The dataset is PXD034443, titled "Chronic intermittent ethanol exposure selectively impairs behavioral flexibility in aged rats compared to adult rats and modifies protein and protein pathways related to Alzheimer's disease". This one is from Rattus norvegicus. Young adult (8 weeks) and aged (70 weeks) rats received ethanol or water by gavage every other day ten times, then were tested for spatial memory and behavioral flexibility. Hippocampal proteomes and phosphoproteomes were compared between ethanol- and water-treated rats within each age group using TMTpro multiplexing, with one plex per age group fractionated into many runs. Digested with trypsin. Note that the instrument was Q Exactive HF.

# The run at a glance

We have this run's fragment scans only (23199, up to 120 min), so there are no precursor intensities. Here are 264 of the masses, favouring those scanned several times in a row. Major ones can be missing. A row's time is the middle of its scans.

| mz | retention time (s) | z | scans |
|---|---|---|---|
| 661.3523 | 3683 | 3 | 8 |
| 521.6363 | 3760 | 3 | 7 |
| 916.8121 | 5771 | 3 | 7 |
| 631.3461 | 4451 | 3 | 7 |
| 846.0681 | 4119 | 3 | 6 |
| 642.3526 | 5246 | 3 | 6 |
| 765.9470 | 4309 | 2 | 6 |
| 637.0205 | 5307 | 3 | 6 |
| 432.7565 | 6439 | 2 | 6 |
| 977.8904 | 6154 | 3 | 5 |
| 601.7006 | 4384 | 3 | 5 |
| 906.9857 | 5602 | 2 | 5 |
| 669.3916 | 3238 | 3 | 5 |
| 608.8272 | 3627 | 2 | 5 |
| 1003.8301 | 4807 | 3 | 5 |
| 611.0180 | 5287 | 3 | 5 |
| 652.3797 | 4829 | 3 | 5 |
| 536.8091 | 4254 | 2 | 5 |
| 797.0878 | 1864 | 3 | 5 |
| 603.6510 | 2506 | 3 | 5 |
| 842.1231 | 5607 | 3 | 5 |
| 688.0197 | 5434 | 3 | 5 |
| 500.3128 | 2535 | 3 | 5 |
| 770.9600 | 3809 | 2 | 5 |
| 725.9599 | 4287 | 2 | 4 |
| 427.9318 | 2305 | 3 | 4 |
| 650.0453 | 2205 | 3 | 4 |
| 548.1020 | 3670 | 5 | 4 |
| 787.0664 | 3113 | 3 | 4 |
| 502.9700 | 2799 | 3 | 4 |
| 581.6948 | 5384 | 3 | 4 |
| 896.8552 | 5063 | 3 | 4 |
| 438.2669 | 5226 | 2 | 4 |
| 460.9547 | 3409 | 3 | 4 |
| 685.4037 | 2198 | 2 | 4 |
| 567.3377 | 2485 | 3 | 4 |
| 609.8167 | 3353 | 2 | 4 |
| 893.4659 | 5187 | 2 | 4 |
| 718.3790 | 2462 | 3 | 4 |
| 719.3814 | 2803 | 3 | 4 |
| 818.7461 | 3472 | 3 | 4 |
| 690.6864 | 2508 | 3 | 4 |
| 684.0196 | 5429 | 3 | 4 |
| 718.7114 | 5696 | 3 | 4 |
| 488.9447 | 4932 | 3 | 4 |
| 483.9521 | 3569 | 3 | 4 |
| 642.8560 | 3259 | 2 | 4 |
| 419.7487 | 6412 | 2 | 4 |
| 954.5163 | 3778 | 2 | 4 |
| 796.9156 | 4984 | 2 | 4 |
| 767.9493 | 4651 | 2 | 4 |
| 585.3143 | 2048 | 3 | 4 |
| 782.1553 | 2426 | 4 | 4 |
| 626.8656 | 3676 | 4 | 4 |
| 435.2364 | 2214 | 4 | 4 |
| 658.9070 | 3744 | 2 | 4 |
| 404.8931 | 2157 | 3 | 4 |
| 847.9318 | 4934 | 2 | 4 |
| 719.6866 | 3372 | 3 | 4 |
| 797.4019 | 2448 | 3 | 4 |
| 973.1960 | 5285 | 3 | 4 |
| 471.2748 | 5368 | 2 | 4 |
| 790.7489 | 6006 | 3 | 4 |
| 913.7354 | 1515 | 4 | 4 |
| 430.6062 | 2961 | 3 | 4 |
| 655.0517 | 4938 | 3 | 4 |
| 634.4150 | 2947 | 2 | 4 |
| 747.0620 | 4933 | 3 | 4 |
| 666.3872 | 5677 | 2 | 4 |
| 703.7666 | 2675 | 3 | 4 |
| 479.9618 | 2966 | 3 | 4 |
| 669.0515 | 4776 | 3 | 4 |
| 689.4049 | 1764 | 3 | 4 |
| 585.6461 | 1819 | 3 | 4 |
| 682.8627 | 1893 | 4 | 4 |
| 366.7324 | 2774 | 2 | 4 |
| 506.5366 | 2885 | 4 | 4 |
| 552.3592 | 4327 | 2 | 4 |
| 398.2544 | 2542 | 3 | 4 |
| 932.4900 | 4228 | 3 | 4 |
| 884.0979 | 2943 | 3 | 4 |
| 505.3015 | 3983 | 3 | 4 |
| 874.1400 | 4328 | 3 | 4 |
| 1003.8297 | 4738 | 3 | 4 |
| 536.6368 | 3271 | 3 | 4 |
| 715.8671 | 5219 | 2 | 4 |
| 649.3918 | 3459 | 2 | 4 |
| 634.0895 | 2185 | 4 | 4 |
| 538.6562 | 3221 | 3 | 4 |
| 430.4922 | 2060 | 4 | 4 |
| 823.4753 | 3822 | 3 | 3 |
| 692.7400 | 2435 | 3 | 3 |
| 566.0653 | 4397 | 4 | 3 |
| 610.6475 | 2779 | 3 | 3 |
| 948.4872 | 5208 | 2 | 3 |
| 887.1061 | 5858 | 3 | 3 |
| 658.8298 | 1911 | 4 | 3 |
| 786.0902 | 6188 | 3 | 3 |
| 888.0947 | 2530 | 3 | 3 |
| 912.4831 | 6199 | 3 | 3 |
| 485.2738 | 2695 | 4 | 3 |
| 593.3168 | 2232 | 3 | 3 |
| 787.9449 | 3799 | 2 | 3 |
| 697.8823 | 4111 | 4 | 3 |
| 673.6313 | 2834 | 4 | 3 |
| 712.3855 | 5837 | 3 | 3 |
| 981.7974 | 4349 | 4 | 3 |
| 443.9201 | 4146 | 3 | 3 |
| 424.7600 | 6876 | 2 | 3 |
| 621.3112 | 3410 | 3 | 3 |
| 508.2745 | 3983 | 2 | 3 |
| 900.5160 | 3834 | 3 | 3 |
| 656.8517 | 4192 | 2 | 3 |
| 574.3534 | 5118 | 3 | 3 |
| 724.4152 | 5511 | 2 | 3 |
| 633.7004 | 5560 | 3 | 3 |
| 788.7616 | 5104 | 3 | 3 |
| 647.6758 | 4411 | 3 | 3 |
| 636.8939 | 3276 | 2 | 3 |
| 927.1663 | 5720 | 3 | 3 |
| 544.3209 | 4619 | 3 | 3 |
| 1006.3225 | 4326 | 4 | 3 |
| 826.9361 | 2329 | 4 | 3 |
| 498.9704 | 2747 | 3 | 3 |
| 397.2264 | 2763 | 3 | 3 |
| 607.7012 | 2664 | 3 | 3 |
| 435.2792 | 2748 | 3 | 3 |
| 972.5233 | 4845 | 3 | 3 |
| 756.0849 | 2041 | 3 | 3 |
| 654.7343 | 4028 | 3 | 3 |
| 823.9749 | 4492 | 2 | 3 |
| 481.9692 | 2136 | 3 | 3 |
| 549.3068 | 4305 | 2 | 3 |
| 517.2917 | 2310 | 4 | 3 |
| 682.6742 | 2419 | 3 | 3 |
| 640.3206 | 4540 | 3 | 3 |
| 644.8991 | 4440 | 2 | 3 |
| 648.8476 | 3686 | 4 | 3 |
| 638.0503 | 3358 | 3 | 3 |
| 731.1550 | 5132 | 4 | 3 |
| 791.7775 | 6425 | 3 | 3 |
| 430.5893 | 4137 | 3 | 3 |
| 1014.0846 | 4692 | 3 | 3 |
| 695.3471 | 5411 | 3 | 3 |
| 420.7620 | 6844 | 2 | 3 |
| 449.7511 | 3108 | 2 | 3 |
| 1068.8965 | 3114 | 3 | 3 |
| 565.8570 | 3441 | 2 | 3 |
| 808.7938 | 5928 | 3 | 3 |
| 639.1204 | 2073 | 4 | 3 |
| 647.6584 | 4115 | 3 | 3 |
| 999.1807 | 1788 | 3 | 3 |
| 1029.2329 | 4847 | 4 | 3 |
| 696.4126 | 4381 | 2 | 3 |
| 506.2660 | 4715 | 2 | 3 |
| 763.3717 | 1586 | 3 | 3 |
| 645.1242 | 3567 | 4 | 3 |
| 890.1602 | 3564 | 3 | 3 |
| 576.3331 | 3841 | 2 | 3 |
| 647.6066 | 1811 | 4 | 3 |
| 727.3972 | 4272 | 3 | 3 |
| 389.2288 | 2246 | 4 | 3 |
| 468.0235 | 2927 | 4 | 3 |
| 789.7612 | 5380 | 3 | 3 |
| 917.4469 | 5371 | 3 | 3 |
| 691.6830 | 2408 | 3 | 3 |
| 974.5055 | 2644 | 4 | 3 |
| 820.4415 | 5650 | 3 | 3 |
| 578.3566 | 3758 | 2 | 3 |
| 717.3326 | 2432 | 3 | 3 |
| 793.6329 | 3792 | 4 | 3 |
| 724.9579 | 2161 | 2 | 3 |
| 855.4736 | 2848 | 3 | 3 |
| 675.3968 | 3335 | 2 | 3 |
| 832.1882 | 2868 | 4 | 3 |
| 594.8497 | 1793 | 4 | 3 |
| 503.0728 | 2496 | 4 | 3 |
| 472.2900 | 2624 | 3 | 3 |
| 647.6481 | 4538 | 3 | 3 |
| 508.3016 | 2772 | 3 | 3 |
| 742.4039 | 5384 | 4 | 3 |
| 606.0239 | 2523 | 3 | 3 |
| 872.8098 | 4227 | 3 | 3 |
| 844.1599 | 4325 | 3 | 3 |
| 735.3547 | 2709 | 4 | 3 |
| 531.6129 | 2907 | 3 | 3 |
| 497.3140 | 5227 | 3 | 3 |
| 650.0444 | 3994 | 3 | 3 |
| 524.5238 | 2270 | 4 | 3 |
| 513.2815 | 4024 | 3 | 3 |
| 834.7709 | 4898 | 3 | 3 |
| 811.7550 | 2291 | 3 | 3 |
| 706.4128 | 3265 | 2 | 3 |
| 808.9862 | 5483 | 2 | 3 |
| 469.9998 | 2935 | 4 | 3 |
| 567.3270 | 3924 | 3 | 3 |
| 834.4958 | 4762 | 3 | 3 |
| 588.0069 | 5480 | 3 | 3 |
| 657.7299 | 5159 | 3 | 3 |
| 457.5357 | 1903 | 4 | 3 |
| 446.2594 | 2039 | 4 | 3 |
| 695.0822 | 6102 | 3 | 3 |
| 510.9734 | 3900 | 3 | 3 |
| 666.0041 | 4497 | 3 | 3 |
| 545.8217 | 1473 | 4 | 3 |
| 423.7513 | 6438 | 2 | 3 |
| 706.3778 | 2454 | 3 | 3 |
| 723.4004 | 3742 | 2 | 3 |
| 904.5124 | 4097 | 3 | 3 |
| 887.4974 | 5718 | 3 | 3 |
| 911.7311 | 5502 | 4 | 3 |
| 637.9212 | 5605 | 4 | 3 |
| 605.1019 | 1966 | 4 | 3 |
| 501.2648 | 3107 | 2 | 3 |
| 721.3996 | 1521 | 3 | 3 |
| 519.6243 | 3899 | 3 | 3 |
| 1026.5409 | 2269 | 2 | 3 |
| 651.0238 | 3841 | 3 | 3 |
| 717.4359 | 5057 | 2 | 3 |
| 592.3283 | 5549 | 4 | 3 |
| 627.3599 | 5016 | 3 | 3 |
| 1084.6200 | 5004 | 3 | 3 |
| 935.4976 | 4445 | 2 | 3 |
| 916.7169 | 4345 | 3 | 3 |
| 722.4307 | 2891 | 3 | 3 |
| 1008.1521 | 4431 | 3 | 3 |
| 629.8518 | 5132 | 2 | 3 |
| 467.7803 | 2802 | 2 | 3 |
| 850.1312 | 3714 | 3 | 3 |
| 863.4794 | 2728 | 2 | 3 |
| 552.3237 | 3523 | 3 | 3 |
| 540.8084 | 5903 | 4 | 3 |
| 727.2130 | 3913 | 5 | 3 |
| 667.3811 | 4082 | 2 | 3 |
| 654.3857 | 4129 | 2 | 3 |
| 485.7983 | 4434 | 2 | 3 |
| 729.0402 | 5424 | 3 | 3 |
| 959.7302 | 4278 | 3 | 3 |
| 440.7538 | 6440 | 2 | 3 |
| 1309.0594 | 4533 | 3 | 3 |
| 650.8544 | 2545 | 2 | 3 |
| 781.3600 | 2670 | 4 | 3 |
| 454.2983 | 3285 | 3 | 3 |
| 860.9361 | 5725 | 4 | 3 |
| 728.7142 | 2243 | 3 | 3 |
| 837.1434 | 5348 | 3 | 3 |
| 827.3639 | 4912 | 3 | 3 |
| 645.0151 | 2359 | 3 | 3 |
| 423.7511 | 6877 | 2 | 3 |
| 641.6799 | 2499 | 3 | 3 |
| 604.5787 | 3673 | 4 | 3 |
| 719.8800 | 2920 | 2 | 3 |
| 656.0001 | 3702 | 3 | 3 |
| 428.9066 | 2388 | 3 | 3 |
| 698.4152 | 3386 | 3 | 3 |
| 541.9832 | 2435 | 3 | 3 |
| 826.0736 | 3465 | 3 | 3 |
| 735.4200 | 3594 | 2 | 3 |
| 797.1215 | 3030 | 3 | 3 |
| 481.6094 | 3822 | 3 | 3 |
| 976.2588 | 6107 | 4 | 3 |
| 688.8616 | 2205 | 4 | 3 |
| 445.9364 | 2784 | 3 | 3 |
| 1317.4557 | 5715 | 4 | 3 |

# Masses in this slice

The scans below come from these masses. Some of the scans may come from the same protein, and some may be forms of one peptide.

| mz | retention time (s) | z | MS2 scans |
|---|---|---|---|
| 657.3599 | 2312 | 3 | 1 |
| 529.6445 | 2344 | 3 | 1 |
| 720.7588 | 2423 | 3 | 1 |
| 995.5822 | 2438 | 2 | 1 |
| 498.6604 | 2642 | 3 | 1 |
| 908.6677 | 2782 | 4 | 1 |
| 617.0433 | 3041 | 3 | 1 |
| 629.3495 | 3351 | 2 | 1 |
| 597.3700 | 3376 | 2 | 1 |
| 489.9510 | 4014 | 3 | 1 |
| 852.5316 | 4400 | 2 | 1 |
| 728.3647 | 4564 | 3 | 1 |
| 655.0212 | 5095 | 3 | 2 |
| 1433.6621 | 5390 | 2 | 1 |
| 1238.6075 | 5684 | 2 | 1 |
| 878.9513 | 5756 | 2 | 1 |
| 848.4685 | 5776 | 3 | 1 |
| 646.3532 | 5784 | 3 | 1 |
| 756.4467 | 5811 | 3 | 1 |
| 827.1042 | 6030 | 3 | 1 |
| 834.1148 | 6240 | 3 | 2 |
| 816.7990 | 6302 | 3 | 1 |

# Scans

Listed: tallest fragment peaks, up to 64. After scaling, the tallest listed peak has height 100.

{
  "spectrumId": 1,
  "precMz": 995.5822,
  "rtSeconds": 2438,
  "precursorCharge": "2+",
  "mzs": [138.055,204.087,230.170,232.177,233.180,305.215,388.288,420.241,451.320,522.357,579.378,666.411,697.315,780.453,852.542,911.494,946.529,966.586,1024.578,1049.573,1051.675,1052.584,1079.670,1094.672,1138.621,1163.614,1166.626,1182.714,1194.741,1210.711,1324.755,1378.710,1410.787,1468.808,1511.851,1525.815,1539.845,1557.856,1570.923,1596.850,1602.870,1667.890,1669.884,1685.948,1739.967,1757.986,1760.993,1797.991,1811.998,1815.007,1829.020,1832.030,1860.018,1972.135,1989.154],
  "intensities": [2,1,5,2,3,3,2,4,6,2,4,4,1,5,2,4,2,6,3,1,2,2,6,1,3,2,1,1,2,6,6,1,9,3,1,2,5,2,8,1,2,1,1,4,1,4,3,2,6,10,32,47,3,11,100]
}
Top candidate: [TMTpro]-DK[TMTpro]NLMNSGAK[TMTpro] 99%
Ion assignments:
- 1570.923: y9
- 451.320: y1
- 1079.670: b4
- 1324.755: b6
- 1210.711: b5
- 966.586: b3
- 1539.845: b9
- 780.453: y5
- 911.494: y6
- 666.411: y4
- 579.378: y3
- 420.241: b1
- 305.215: cleaved tag
- 1468.808: b8
- 1024.578: y7
- 1138.621: y8
- 852.542: b2
- 1051.675: a4
- 522.357: y2
- 1511.851: a9
- 1182.714: a5

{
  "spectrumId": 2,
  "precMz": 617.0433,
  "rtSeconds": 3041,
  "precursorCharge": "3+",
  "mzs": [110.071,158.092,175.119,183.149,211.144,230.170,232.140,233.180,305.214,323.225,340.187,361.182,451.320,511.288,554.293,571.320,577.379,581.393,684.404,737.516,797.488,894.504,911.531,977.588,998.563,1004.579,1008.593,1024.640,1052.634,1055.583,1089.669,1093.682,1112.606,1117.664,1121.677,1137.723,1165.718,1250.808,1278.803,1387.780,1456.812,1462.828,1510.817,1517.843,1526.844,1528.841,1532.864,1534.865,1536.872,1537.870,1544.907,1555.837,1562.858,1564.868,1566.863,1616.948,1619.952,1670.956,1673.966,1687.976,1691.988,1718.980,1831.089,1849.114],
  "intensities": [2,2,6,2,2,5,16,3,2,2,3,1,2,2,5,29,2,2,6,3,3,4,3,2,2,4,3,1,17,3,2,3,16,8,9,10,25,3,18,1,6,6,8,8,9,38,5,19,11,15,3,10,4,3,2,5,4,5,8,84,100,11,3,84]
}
Top candidate: [TMTpro]-K[TMTpro]GGSNLIPLEGR 99%
Ion assignments:
- 1849.114: precursor
- 571.320: y5
- 1165.718: b6
- 1278.803: b7
- 1052.634: b5
- 1112.606: y11
- 232.140: y2
- 1137.723: a6
- 175.119: y1
- 684.404: y6
- 554.293: y5-NH3
- 894.504: y8-NH3
- 737.516: b1
- 1250.808: a7
- 797.488: y7
- 340.187: int PLE
- 1055.583: y10
- 911.531: y8
- 998.563: y9
- 305.214: cleaved tag
- 158.092: y1-NH3
- 361.182: y3
- 1024.640: a5

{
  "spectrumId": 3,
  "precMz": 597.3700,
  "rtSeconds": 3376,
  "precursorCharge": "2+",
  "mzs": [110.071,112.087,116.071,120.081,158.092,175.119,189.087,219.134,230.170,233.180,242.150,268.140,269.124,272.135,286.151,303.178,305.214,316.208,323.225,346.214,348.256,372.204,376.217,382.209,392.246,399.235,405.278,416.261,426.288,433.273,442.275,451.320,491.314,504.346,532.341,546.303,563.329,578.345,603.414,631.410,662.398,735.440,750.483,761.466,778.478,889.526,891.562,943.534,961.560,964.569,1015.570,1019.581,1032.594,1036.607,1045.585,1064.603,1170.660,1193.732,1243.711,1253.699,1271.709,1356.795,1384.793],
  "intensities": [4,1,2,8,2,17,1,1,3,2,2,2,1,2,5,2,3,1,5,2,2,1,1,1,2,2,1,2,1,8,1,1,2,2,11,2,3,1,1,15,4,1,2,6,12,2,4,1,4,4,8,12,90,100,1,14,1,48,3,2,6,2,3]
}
Top candidate: [TMTpro]-QVVFLQR 99%
Ion assignments:
- 1193.732: precursor
- 175.119: y1
- 631.410: b3
- 778.478: b4
- 532.341: b2
- 433.273: b1
- 120.081: imm F
- 761.466: y6
- 286.151: y2-NH3
- 662.398: y5
- 891.562: b5
- 563.329: y4
- 305.214: cleaved tag
- 158.092: y1-NH3
- 303.178: y2
- 546.303: y4-NH3
- 346.214: int VVF
- 399.235: y3-NH3
- 750.483: a4
- 416.261: y3
- 504.346: a2
- 603.414: a3
- 405.278: a1
- 112.087: imm R-NH3

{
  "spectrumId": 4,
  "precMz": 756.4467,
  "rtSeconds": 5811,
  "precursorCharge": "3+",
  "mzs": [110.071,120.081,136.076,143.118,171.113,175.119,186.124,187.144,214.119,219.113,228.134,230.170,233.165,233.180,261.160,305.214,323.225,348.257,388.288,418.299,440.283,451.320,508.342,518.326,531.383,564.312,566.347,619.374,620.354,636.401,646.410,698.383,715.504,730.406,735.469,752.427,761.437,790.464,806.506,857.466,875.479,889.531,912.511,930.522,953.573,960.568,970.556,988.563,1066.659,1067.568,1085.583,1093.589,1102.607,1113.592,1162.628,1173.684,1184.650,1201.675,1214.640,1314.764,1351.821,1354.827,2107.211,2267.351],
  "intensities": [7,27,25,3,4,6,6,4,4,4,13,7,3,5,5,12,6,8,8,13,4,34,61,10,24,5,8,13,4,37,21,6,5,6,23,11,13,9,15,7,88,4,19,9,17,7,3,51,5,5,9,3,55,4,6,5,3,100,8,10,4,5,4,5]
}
Top candidate: [TMTpro]-LIDN[Deamidated]NINVIFAVQGK[TMTpro] 98%
Ion assignments:
- 1201.675: b8
- 875.479: b5
- 508.342: y2
- 1102.607: b7
- 988.563: b6
- 636.401: y3
- 451.320: y1
- 120.081: imm F
- 531.383: b2
- 735.469: y4
- 646.410: b3
- 953.573: y6
- 806.506: y5
- 761.437: b4
- 228.134: int NI
- 418.299: b1
- 619.374: y3-NH3
- 305.214: cleaved tag
- 1314.764: b9
- 1085.583: b7-NH3
- 857.466: b5-H2O
- 960.568: a6
- 186.124: int NV-CO
- 261.160: int IF
- 1173.684: a8
- 1066.659: y7
- 214.119: int NV
- 219.113: int FA
- 440.283: int INVI
- 171.113: int AV
- 1184.650: b8-NH3
- 233.165: int IF-CO
- 970.556: b6-H2O
- 143.118: int AV-CO

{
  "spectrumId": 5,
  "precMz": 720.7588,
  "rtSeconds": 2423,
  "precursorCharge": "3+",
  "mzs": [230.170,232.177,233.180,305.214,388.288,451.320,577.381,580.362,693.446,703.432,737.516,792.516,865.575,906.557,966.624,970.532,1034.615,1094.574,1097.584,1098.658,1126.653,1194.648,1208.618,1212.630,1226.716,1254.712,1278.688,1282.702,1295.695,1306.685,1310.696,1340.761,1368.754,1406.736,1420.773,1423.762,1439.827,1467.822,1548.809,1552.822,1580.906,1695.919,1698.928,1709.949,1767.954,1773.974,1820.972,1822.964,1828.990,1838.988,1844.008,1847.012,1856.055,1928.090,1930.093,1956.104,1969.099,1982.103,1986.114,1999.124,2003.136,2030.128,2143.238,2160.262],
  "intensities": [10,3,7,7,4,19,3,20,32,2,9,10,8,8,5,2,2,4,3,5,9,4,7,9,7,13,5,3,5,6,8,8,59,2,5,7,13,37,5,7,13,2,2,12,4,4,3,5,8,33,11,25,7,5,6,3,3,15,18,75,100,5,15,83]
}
Top candidate: [TMTpro]-K[TMTpro]QTC[Carbamidomethyl]QNVLEK[TMTpro] 99%
Ion assignments:
- 2160.262: precursor
- 1368.754: b6
- 1467.822: b7
- 693.446: y3
- 580.362: y2
- 451.320: y1
- 1580.906: b8
- 1254.712: b5
- 1439.827: a7
- 1709.949: b9
- 792.516: y4
- 737.516: b1
- 1126.653: b4
- 906.557: y5
- 1340.761: a6
- 865.575: b2
- 1423.762: y9
- 305.214: cleaved tag
- 1226.716: a5
- 966.624: b3
- 1295.695: y8
- 1098.658: a4
- 1194.648: y7
- 1034.615: y6
- 1406.736: y9-NH3

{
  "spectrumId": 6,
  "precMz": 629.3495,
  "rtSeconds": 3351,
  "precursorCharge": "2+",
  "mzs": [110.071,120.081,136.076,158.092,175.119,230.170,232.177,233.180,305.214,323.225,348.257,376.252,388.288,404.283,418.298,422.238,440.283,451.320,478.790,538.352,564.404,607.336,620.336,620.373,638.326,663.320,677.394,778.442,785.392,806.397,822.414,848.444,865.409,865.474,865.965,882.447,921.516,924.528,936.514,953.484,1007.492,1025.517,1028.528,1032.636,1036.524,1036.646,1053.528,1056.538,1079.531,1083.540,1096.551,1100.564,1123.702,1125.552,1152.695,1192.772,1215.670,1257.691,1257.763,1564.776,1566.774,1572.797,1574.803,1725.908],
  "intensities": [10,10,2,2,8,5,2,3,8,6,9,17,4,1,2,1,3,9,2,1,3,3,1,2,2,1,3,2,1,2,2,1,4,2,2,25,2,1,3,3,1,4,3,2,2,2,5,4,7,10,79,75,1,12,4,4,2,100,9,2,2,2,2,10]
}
Top candidate: [TMTpro]-APFGTTGFR 99%
Ion assignments:
- 1257.691: precursor
- 882.447: y8
- 376.252: b1
- 120.081: imm F
- 348.257: a1
- 305.214: cleaved tag
- 175.119: y1
- 936.514: b7
- 677.394: b4
- 158.092: y1-NH3
- 778.442: b5
- 638.326: y6
- 620.373: b3
- 785.392: y7

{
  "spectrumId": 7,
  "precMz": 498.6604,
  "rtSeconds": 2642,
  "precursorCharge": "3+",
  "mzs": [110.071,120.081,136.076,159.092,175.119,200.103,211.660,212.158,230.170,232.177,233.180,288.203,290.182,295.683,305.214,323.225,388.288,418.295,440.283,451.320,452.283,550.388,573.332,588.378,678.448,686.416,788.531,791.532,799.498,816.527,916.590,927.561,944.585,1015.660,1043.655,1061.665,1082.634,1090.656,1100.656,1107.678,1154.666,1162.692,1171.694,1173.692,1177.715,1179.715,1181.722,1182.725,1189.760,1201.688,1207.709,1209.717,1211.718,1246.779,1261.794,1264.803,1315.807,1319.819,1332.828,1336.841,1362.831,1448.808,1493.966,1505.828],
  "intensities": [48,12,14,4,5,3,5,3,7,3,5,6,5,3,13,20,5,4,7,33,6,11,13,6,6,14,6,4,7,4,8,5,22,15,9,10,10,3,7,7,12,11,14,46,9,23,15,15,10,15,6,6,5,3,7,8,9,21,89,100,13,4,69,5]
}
Top candidate: [TMTpro]-REILQVK[TMTpro] 99%
Ion assignments:
- 1493.966: precursor
- 451.320: y1
- 944.585: b5
- 1015.660: a6
- 686.416: b3-NH3
- 305.214: cleaved tag
- 573.332: b2-NH3
- 550.388: y2
- 1043.655: b6
- 916.590: a5
- 799.498: b4-NH3
- 788.531: a4
- 678.448: y3
- 927.561: b5-NH3
- 816.527: b4
- 791.532: y4
- 295.683: b2 2+

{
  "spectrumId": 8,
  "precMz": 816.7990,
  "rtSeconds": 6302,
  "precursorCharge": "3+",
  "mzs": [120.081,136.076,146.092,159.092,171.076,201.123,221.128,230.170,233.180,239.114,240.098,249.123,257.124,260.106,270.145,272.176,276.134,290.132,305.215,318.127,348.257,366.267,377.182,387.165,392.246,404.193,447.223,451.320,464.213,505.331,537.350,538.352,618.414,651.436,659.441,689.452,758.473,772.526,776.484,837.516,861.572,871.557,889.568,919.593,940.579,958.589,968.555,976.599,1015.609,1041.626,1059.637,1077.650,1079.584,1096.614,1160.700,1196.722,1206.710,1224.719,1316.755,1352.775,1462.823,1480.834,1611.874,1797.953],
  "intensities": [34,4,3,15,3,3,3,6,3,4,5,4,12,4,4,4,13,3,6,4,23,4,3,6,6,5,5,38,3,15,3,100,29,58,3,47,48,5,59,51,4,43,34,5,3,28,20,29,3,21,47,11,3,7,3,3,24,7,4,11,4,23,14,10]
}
Top candidate: [TMTpro]-SILASLSTFQQMWISK[TMTpro] 99%
Ion assignments:
- 538.352: y2
- 776.484: b5
- 651.436: y3
- 837.516: y4
- 758.473: b5-H2O
- 689.452: b4
- 1059.637: b8-H2O
- 871.557: b6-H2O
- 451.320: y1
- 889.568: b6
- 120.081: imm F
- 976.599: b7
- 618.414: b3
- 958.589: b7-H2O
- 1206.710: b9-H2O
- 1480.834: b11
- 968.555: y5
- 159.092: imm W
- 505.331: b2
- 1611.874: b12
- 276.134: int FQ
- 257.124: int QQ
- 1077.650: b8
- 1352.775: b10
- 1797.953: b13
- 1096.614: y6
- 1224.719: b9
- 392.246: b1
- 305.215: cleaved tag
- 404.193: int FQQ
- 861.572: a6
- 318.127: int MW
- 1462.823: b11-H2O
- 249.123: int TF
- 260.106: int QM
- 221.128: int TF-CO
- 290.132: int MW-CO
- 377.182: int TFQ
- 1079.584: y6-NH3
- 464.213: int STFQ
- 201.123: int SL
- 1196.722: a9

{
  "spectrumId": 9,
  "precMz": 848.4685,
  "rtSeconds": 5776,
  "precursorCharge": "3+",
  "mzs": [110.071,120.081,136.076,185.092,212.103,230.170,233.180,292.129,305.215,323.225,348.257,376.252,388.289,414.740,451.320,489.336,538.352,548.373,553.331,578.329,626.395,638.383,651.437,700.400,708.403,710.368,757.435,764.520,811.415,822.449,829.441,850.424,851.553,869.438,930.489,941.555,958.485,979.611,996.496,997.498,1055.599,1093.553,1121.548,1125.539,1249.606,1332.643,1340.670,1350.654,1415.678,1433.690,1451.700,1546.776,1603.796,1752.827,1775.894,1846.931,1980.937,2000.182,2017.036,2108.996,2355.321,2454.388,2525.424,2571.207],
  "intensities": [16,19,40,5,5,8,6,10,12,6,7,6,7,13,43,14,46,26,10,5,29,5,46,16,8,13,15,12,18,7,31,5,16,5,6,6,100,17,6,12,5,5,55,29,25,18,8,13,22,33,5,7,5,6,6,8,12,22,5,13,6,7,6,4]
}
Top candidate: [TMTpro]-TFFEEYQTTLGASILSK[TMTpro] 99%
Ion assignments:
- 958.485: b5
- 1121.548: b6
- 538.352: y2
- 651.437: y3
- 451.320: y1
- 136.076: imm Y
- 1433.690: b9-H2O
- 829.441: b4
- 1249.606: b7
- 120.081: imm F
- 1332.643: b8-H2O
- 979.611: y7
- 700.400: b3
- 851.553: y5
- 1350.654: b8
- 764.520: y4
- 305.215: cleaved tag
- 292.129: int YQ
- 553.331: b2
- 1546.776: b10-H2O
- 930.489: a5
- 1093.553: a6
- 1451.700: b9
- 1603.796: b11-H2O

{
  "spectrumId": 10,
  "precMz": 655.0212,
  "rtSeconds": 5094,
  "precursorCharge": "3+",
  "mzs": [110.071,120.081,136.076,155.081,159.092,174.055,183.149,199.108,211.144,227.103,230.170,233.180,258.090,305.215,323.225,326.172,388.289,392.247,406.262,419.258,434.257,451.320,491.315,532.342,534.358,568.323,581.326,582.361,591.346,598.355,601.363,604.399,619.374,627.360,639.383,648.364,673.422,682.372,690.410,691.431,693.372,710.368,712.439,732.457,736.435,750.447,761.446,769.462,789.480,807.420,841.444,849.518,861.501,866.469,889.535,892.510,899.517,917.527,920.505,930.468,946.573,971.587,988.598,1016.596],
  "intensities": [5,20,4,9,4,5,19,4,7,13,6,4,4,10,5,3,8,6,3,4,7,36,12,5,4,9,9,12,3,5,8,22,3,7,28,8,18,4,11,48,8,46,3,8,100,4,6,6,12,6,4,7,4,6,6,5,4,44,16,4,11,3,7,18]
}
Top candidate: [TMTpro]-EFEPLLNW[Dioxidation]M[Oxidation]K[TMTpro] 90%
Ion assignments:
- 710.368: b3
- 451.320: y1
- 120.081: imm F
- 920.505: b5
- 305.215: cleaved tag
- 581.326: b2
- 434.257: b1
- 866.469: y4-CH4SO
- 807.420: b4
- 892.510: a5
- 598.355: y2
- 159.092: imm W
- 682.372: a3
- 534.358: y2-CH4SO
- 930.468: y4
- 406.262: a1

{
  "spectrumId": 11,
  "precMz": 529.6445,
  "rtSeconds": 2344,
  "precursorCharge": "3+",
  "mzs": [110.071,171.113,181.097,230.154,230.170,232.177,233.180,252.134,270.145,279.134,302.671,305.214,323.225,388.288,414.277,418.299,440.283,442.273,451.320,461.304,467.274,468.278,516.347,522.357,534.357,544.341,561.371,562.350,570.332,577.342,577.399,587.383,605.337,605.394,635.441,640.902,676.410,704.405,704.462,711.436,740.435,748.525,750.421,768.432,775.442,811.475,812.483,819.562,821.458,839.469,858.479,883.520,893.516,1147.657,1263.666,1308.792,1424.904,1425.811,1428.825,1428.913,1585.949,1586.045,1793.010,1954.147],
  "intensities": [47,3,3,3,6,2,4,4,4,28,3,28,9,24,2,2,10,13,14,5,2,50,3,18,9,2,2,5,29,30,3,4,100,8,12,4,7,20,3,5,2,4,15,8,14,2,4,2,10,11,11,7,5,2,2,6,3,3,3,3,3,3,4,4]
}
Top candidate: [TMTpro]-YHVATK[TMTpro]PY 99%
Ion assignments:
- 605.337: b2
- 468.278: b1
- 110.071: imm H
- 577.342: a2
- 305.214: cleaved tag
- 279.134: y2
- 704.405: b3
- 775.442: b4
- 858.479: b5-H2O
- 440.283: a1
- 534.357: int TK[TMTpro]
- 605.394: int ATK[TMTpro]
- 883.520: y5
- 676.410: a3
- 1308.792: b6
- 711.436: y3
- 812.483: y4
- 587.383: int ATK[TMTpro]-H2O
- 171.113: int VA
- 516.347: int TK[TMTpro]-H2O
- 704.462: int VATK[TMTpro]

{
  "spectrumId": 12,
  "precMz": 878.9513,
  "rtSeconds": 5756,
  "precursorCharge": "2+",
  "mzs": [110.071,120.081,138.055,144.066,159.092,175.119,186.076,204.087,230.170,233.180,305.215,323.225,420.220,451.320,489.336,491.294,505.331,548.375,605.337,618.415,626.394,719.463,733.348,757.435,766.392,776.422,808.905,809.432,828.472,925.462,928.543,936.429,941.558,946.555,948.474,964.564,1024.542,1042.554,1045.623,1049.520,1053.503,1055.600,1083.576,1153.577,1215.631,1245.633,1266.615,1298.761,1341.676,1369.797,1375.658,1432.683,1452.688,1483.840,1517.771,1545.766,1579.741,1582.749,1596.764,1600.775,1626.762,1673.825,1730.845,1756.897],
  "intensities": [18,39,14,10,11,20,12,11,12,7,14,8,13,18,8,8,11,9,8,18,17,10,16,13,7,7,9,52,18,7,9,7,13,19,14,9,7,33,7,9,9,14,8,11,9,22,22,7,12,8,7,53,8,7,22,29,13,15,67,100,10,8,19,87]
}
Top candidate: [TMTpro]-WNVEDTFSWLR 99%
Ion assignments:
- 1756.897: precursor
- 809.432: y6
- 120.081: imm F
- 1266.615: y10
- 175.119: y1
- 305.215: cleaved tag
- 948.474: b5
- 159.092: imm W
- 1049.520: b6
- 1053.503: y8
- 605.337: b2
- 491.294: b1
- 1452.688: b9-NH3

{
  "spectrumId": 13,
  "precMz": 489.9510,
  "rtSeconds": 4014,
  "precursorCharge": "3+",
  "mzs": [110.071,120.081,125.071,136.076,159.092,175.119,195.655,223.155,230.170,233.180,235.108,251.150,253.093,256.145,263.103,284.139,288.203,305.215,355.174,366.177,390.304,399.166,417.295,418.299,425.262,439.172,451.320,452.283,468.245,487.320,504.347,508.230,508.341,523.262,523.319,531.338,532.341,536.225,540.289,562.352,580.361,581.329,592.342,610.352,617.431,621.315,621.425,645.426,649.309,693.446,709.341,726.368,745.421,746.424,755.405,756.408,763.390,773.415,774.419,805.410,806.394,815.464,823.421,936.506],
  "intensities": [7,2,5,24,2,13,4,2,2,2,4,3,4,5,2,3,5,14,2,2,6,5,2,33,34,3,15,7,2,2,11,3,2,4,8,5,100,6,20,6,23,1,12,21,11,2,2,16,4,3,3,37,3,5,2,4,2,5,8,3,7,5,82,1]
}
Top candidate: [TMTpro]-LNIPWDHIR 99%
Ion assignments:
- 532.341: b2
- 823.421: y6
- 726.368: y5
- 425.262: y3
- 418.299: b1
- 540.289: y4
- 645.426: b3
- 305.215: cleaved tag
- 175.119: y1
- 504.347: a2
- 617.431: a3
- 806.394: y6-NH3
- 110.071: imm H
- 536.225: int PWDH
- 390.304: a1
- 256.145: int PW-CO
- 288.203: y2
- 399.166: int PWD
- 253.093: int DH
- 649.309: int PWDHI
- 523.262: y4-NH3
- 439.172: int WDH
- 251.150: int HI
- 284.139: int PW
- 709.341: y5-NH3
- 805.410: y6-H2O
- 159.092: imm W
- 223.155: int HI-CO
- 366.177: int DHI
- 355.174: y5-NH3 2+
- 936.506: y7

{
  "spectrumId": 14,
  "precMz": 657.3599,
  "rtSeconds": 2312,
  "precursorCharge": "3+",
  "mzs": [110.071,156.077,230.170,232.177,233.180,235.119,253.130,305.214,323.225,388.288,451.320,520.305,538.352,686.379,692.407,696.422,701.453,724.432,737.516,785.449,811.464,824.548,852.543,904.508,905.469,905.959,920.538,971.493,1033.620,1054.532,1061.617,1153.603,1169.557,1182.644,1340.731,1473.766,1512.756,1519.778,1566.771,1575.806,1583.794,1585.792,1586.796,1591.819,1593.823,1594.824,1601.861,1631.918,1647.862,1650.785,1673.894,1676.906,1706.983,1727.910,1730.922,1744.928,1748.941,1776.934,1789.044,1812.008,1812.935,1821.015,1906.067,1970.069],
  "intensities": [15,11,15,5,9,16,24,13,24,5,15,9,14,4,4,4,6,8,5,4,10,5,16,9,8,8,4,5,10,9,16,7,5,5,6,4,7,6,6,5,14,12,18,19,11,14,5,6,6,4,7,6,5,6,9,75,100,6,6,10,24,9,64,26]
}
Top candidate: [TMTpro]-K[TMTpro]DM[Oxidation]C[Carbamidomethyl]SWSK[TMTpro] 90%
Ion assignments:
- 1970.069: precursor
- 852.543: b2
- 451.320: y1
- 538.352: y2
- 305.214: cleaved tag
- 811.464: y4
- 1054.532: y6-CH4SO
- 724.432: y3
- 1182.644: b5-CH4SO
- 824.548: a2
- 1169.557: y7-CH4SO
- 737.516: b1
- 971.493: y5

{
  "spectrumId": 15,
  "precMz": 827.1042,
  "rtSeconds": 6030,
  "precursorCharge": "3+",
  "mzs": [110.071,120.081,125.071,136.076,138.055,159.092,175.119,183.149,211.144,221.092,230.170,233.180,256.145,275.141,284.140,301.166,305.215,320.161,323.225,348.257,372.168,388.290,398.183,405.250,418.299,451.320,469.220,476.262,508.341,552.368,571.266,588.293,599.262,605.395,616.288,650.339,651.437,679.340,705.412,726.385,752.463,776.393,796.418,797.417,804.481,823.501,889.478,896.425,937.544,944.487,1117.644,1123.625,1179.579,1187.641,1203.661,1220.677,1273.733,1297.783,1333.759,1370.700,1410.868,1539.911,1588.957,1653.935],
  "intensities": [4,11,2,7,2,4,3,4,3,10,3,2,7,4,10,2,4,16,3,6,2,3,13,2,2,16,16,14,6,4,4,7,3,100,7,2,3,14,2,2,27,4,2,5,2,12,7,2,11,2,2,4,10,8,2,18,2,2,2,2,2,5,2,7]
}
Top candidate: [TMTpro]-DMQPLLNALPSVGTFDPGFR 90%
Ion assignments:
- 679.340: b3
- 476.262: y4
- 120.081: imm F
- 1179.579: y11
- 1187.641: b8
- 889.478: b5
- 305.215: cleaved tag
- 776.393: b4
- 175.119: y1
- 896.425: y8

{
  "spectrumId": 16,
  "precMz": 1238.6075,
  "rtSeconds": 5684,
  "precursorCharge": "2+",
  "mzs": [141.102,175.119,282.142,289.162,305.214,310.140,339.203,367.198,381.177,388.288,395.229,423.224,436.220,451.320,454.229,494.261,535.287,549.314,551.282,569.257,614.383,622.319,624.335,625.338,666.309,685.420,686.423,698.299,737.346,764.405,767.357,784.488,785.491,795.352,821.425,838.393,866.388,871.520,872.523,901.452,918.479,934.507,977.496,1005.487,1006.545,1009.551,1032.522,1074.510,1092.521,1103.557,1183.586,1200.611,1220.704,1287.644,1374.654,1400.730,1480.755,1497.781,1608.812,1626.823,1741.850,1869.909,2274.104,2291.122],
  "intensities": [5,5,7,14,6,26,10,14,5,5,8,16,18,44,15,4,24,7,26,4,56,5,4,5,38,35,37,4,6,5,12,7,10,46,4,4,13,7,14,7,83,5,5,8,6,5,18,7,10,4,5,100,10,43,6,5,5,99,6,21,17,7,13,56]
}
Top candidate: [Acetyl]-AAPPDLQDEPLSPANPGSQLFGGR 99%
Ion assignments:
- 1200.611: y12
- 1497.781: y15
- 918.479: y9
- 1287.644: y13
- 666.309: int PPDLQD
- 551.282: int PPDLQ
- 310.140: int PPD
- 1626.823: y16
- 1032.522: y10
- 1741.850: y17
- 423.224: int PPDL
- 454.229: int PDLQ
- 289.162: y3
- 2274.104: y22-H2O
- 395.229: int PLSP
- 901.452: y9-NH3
- 1869.909: y18
- 549.314: y5
- 282.142: b3
- 1608.812: y16-H2O
- 175.119: y1
- 1480.755: y15-NH3
- 1183.586: y12-NH3
- 381.177: int APPD
- 1400.730: y14
- 764.405: y7
- 1103.557: y11
- 569.257: int PDLQD
- 698.299: int PDLQDE
- 821.425: y8

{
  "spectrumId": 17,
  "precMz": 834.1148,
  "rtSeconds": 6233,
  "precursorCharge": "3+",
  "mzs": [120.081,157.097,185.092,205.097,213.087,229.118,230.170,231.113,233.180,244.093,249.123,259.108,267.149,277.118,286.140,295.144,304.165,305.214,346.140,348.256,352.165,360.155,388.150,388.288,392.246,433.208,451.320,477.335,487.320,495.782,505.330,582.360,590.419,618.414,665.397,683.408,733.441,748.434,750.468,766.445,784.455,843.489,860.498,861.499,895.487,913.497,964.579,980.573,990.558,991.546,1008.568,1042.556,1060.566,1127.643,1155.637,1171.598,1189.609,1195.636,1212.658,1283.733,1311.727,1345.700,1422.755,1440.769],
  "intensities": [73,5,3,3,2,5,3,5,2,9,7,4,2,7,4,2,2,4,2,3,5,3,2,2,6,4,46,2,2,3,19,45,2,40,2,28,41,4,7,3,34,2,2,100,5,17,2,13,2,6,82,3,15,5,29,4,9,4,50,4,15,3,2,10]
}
Top candidate: [TMTpro]-SLIDQFFGVEFETTMK[TMTpro] 99%
Ion assignments:
- 861.499: b5
- 1008.568: b6
- 120.081: imm F
- 1212.658: b8
- 451.320: y1
- 582.360: y2
- 733.441: b4
- 618.414: b3
- 784.455: y4
- 1155.637: b7
- 683.408: y3
- 505.330: b2
- 913.497: y5
- 1311.727: b9
- 1060.566: y6
- 980.573: a6
- 1440.769: b10
- 244.093: int DQ
- 1189.609: y7
- 277.118: int EF
- 249.123: int EF-CO
- 991.546: b6-NH3
- 392.246: b1
- 229.118: int ID
- 895.487: y5-H2O
- 157.097: int GV
- 1127.643: a7
- 352.165: int FFG
- 433.208: int FGVE
- 259.108: int EF-H2O
- 1195.636: b8-NH3
- 1171.598: y7-H2O
- 286.140: int GVE
- 305.214: cleaved tag
- 1283.733: a9
- 1042.556: y6-H2O
- 1345.700: y9
- 205.097: int FG
- 766.445: y4-H2O
- 295.144: int FF
- 267.149: int FF-CO
- 990.558: b6-H2O
- 590.419: a3
- 304.165: int FGV
- 477.335: a2
- 843.489: b5-H2O
- 665.397: y3-H2O
- 1422.755: b10-H2O
- 487.320: b2-H2O

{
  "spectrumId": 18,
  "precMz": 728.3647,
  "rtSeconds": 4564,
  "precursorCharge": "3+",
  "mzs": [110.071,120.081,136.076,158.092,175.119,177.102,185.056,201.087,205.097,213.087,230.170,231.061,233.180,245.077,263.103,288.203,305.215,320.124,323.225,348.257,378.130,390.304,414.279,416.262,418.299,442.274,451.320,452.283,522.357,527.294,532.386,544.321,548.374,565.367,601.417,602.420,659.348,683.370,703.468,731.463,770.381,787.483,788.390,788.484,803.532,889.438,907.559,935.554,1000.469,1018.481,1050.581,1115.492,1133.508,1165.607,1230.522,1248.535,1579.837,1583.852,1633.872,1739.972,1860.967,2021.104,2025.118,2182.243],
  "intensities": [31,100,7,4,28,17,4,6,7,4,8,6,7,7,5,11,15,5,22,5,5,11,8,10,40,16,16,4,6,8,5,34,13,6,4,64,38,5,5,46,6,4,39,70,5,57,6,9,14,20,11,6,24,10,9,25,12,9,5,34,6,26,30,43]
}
Top candidate: [TMTpro]-LLAEGFDDETEDQQLR 99%
Ion assignments:
- 120.081: imm F
- 788.484: b5
- 602.420: b3
- 889.438: y7
- 731.463: b4
- 418.299: b1
- 788.390: y6
- 659.348: y5
- 544.321: y4
- 175.119: y1
- 1248.535: y10
- 1133.508: y9
- 1018.481: y8
- 177.102: int GF-CO
- 305.215: cleaved tag
- 1000.469: y8-H2O
- 1050.581: b7
- 288.203: y2
- 390.304: a1
- 416.262: y3
- 1165.607: b8
- 935.554: b6
- 1230.522: y10-H2O
- 527.294: y4-NH3
- 205.097: int GF
- 245.077: int DE
- 907.559: a6
- 1115.492: y9-H2O
- 201.087: int AE
- 231.061: int DD
- 770.381: y6-H2O
- 263.103: int FD
- 703.468: a4
- 320.124: int GFD
- 378.130: int FDD
- 158.092: y1-NH3

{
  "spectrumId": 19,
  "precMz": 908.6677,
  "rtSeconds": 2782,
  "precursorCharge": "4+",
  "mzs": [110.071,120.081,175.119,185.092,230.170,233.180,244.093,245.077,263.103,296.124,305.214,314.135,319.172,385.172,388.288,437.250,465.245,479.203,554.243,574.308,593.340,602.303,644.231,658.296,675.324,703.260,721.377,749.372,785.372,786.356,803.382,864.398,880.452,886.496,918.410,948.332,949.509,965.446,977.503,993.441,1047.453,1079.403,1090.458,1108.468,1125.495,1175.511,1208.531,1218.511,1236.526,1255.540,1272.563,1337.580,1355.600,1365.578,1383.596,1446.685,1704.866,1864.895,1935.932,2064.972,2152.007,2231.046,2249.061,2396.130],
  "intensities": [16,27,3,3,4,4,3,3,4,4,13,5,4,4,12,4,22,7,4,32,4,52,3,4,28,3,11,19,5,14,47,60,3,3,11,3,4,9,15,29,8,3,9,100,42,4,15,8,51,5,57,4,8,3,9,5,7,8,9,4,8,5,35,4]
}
Top candidate: [TMTpro]-C[Carbamidomethyl]HFDEDQFPSEAC[Carbamidomethyl]K[TMTpro]PQEDQPVC[Carbamidomethyl]SGR 99%
Ion assignments:
- 1108.468: b6
- 864.398: b4
- 1272.563: y11
- 602.303: b2
- 1236.526: b7
- 803.382: y7
- 2249.061: y17
- 574.308: a2
- 993.441: b5
- 675.324: y6
- 120.081: imm F
- 465.245: b1
- 749.372: b3
- 110.071: imm H
- 1208.531: a7
- 977.503: int PSEAC[Carbamidomethyl]K[TMTpro]
- 786.356: y7-NH3
- 305.214: cleaved tag
- 721.377: a3
- 918.410: y8
- 965.446: a5
- 1935.932: y14
- 1090.458: b6-H2O
- 1383.596: b8
- 2152.007: y16
- 1047.453: y9
- 1355.600: a8
- 1864.895: y13
- 1218.511: b7-H2O
- 479.203: y4
- 1704.866: y12
- 1255.540: y11-NH3
- 2231.046: y17-H2O
- 785.372: y7-H2O
- 314.135: int PSE
- 296.124: int PSE-H2O
- 385.172: int PSEA
- 1175.511: y10
- 2064.972: y15
- 319.172: y3
- 2396.130: y18
- 593.340: int C[Carbamidomethyl]K[TMTpro]
- 263.103: int FD
- 437.250: a1
- 658.296: y6-NH3
- 185.092: int PS
- 175.119: y1
- 244.093: int DQ
- 1365.578: b8-H2O
- 245.077: int DE

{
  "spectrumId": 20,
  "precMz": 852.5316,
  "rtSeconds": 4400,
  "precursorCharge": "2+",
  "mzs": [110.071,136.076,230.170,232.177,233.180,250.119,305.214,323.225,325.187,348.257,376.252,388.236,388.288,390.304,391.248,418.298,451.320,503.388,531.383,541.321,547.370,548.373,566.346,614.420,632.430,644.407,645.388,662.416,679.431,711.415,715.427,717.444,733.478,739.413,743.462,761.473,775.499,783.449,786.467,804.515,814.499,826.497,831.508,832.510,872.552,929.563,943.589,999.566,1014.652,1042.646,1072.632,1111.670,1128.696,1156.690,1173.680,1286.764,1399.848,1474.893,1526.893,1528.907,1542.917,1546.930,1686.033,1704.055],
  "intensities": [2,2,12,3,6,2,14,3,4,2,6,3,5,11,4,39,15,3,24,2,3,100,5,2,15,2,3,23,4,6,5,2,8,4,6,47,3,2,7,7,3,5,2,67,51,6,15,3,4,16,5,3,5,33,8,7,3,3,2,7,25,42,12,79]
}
Top candidate: [TMTpro]-LLTEAPLNPK[TMTpro] 99%
Ion assignments:
- 548.373: y2
- 1704.055: precursor
- 832.510: b5
- 872.552: y5
- 761.473: b4
- 418.298: b1
- 1156.690: b8
- 531.383: b2
- 662.416: y3
- 1042.646: b7
- 943.589: y6
- 451.320: y1
- 632.430: b3
- 305.214: cleaved tag
- 390.304: a1
- 1173.680: y8
- 733.478: a4
- 1286.764: y9
- 804.515: a5
- 929.563: b6
- 743.462: b4-H2O
- 1128.696: a8
- 1072.632: y7
- 325.187: int PLN
- 1014.652: a7
- 775.499: y4
- 814.499: b5-H2O
- 645.388: y3-NH3
- 503.388: a2
- 614.420: b3-H2O
- 644.407: y3-H2O

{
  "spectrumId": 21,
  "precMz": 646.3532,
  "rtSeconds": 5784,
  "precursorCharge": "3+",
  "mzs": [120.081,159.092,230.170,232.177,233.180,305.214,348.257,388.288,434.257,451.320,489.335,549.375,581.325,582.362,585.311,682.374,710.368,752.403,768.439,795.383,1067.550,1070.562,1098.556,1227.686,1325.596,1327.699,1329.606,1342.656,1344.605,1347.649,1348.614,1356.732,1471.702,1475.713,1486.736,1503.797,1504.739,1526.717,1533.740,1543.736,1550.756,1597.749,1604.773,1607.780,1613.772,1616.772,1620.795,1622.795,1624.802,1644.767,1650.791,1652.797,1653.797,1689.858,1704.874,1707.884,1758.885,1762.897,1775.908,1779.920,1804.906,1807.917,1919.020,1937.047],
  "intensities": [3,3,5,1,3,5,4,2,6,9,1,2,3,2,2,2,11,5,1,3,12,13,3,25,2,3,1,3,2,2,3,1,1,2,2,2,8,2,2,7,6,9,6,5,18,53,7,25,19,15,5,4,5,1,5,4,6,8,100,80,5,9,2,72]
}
Top candidate: no peptide assigned

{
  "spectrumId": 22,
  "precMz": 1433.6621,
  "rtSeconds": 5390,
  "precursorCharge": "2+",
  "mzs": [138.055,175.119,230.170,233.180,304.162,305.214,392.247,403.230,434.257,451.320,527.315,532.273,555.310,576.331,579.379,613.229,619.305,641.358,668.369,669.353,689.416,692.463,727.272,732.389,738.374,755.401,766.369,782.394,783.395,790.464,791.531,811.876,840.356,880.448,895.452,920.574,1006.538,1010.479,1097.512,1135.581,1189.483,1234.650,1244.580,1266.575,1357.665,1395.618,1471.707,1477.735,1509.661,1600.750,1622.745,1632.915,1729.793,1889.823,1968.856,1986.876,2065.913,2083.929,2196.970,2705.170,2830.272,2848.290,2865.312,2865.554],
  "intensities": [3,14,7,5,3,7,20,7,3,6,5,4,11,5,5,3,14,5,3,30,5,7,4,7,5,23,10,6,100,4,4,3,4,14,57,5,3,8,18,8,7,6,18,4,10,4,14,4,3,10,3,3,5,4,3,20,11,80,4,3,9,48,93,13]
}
Top candidate: [TMTpro]-SYNNPPC[Carbamidomethyl]EENLFSDYISEVER 99%
Ion assignments:
- 783.395: b4
- 2083.929: y17
- 895.452: y7
- 669.353: b3
- 755.401: a4
- 1986.876: y16
- 392.247: b1
- 1244.580: y10
- 1097.512: y9
- 1471.707: y12
- 619.305: y5
- 175.119: y1
- 880.448: b5
- 555.310: b2
- 2065.913: y17-H2O
- 1600.750: y13
- 766.369: b4-NH3
- 1357.665: y11
- 1010.479: y8
- 732.389: y6
- 305.214: cleaved tag
- 403.230: y3
- 641.358: a3
- 527.315: a2
- 1729.793: y14
- 1889.823: y15
- 1266.575: b8
- 1395.618: b9
- 532.273: y4
- 727.272: int PPC[Carbamidomethyl]EEN
- 1509.661: b10
- 1622.745: b11
- 304.162: y2
- 613.229: int PPC[Carbamidomethyl]EE
- 1968.856: y16-H2O

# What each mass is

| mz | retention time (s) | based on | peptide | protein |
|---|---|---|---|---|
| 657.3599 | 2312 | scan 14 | [TMTpro]-K[TMTpro]DM[Oxidation]C[Carbamidomethyl]SWSK[TMTpro] | Myo5a |
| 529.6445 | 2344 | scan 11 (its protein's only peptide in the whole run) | [TMTpro]-YHVATK[TMTpro]PY | Ndufb6 (rests on one peptide) |
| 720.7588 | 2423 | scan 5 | [TMTpro]-K[TMTpro]QTC[Carbamidomethyl]QNVLEK[TMTpro] | Myo5a |
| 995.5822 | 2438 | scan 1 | [TMTpro]-DK[TMTpro]NLMNSGAK[TMTpro] | Myo5a |
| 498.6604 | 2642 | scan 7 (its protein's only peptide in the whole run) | [TMTpro]-REILQVK[TMTpro] | Lbr (rests on one peptide) |
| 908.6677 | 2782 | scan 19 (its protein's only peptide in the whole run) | [TMTpro]-C[Carbamidomethyl]HFDEDQFPSEAC[Carbamidomethyl]K[TMTpro]PQEDQPVC[Carbamidomethyl]SGR | Itgb8 (rests on one peptide) |
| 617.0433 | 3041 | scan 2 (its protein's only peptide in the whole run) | [TMTpro]-K[TMTpro]GGSNLIPLEGR | Exoc7 (rests on one peptide) |
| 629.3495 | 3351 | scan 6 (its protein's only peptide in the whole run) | [TMTpro]-APFGTTGFR | Tmem121b (rests on one peptide) |
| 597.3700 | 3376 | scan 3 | [TMTpro]-QVVFLQR | Rftn2 |
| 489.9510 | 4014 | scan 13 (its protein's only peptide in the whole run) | [TMTpro]-LNIPWDHIR | Aasdhppt (rests on one peptide) |
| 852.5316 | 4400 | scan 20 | [TMTpro]-LLTEAPLNPK[TMTpro] | Actg1 (or a close relative) |
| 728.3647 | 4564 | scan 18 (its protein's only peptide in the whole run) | [TMTpro]-LLAEGFDDETEDQQLR | Ap4e1 (rests on one peptide) |
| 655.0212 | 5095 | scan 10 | [TMTpro]-EFEPLLNW[Dioxidation]M[Oxidation]K[TMTpro] | Hsp90b1 |
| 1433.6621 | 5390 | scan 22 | [TMTpro]-SYNNPPC[Carbamidomethyl]EENLFSDYISEVER | Grin2b |
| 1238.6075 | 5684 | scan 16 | [Acetyl]-AAPPDLQDEPLSPANPGSQLFGGR | Rtn1 |
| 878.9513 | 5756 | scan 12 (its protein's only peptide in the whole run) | [TMTpro]-WNVEDTFSWLR | Pcif1 (rests on one peptide) |
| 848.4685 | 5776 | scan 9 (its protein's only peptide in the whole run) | [TMTpro]-TFFEEYQTTLGASILSK[TMTpro] | Rab7b (rests on one peptide) |
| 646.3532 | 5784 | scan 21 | unknown | - |
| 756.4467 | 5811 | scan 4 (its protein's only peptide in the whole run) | [TMTpro]-LIDN[Deamidated]NINVIFAVQGK[TMTpro] | Itgb8 (rests on one peptide) |
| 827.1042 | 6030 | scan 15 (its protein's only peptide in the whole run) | [TMTpro]-DMQPLLNALPSVGTFDPGFR | N4bp1 (rests on one peptide) |
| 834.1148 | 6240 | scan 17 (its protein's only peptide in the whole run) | [TMTpro]-SLIDQFFGVEFETTMK[TMTpro] | Usp14 (rests on one peptide) |
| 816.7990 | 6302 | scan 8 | [TMTpro]-SILASLSTFQQMWISK[TMTpro] | Actg1 (or a close relative) |

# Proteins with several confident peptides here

- Scans 1, 5 and 14: 3 peptides of Unconventional myosin-Va (Myo5a, Q9QYF3). These scans cover residues 724-733, 1681-1688 and 1705-1714 of its 1828 residues.
- Scans 4 and 19: 2 peptides of Integrin beta (Itgb8, A0ABK0L719). These scans cover residues 332-346 and 498-522 of its 825 residues.
- Scans 8 and 20: 2 peptides of Actin, cytoplasmic 2 (Actg1, P63259). These scans cover residues 104-113 and 344-359 of its 375 residues. Each could also come from a close relative.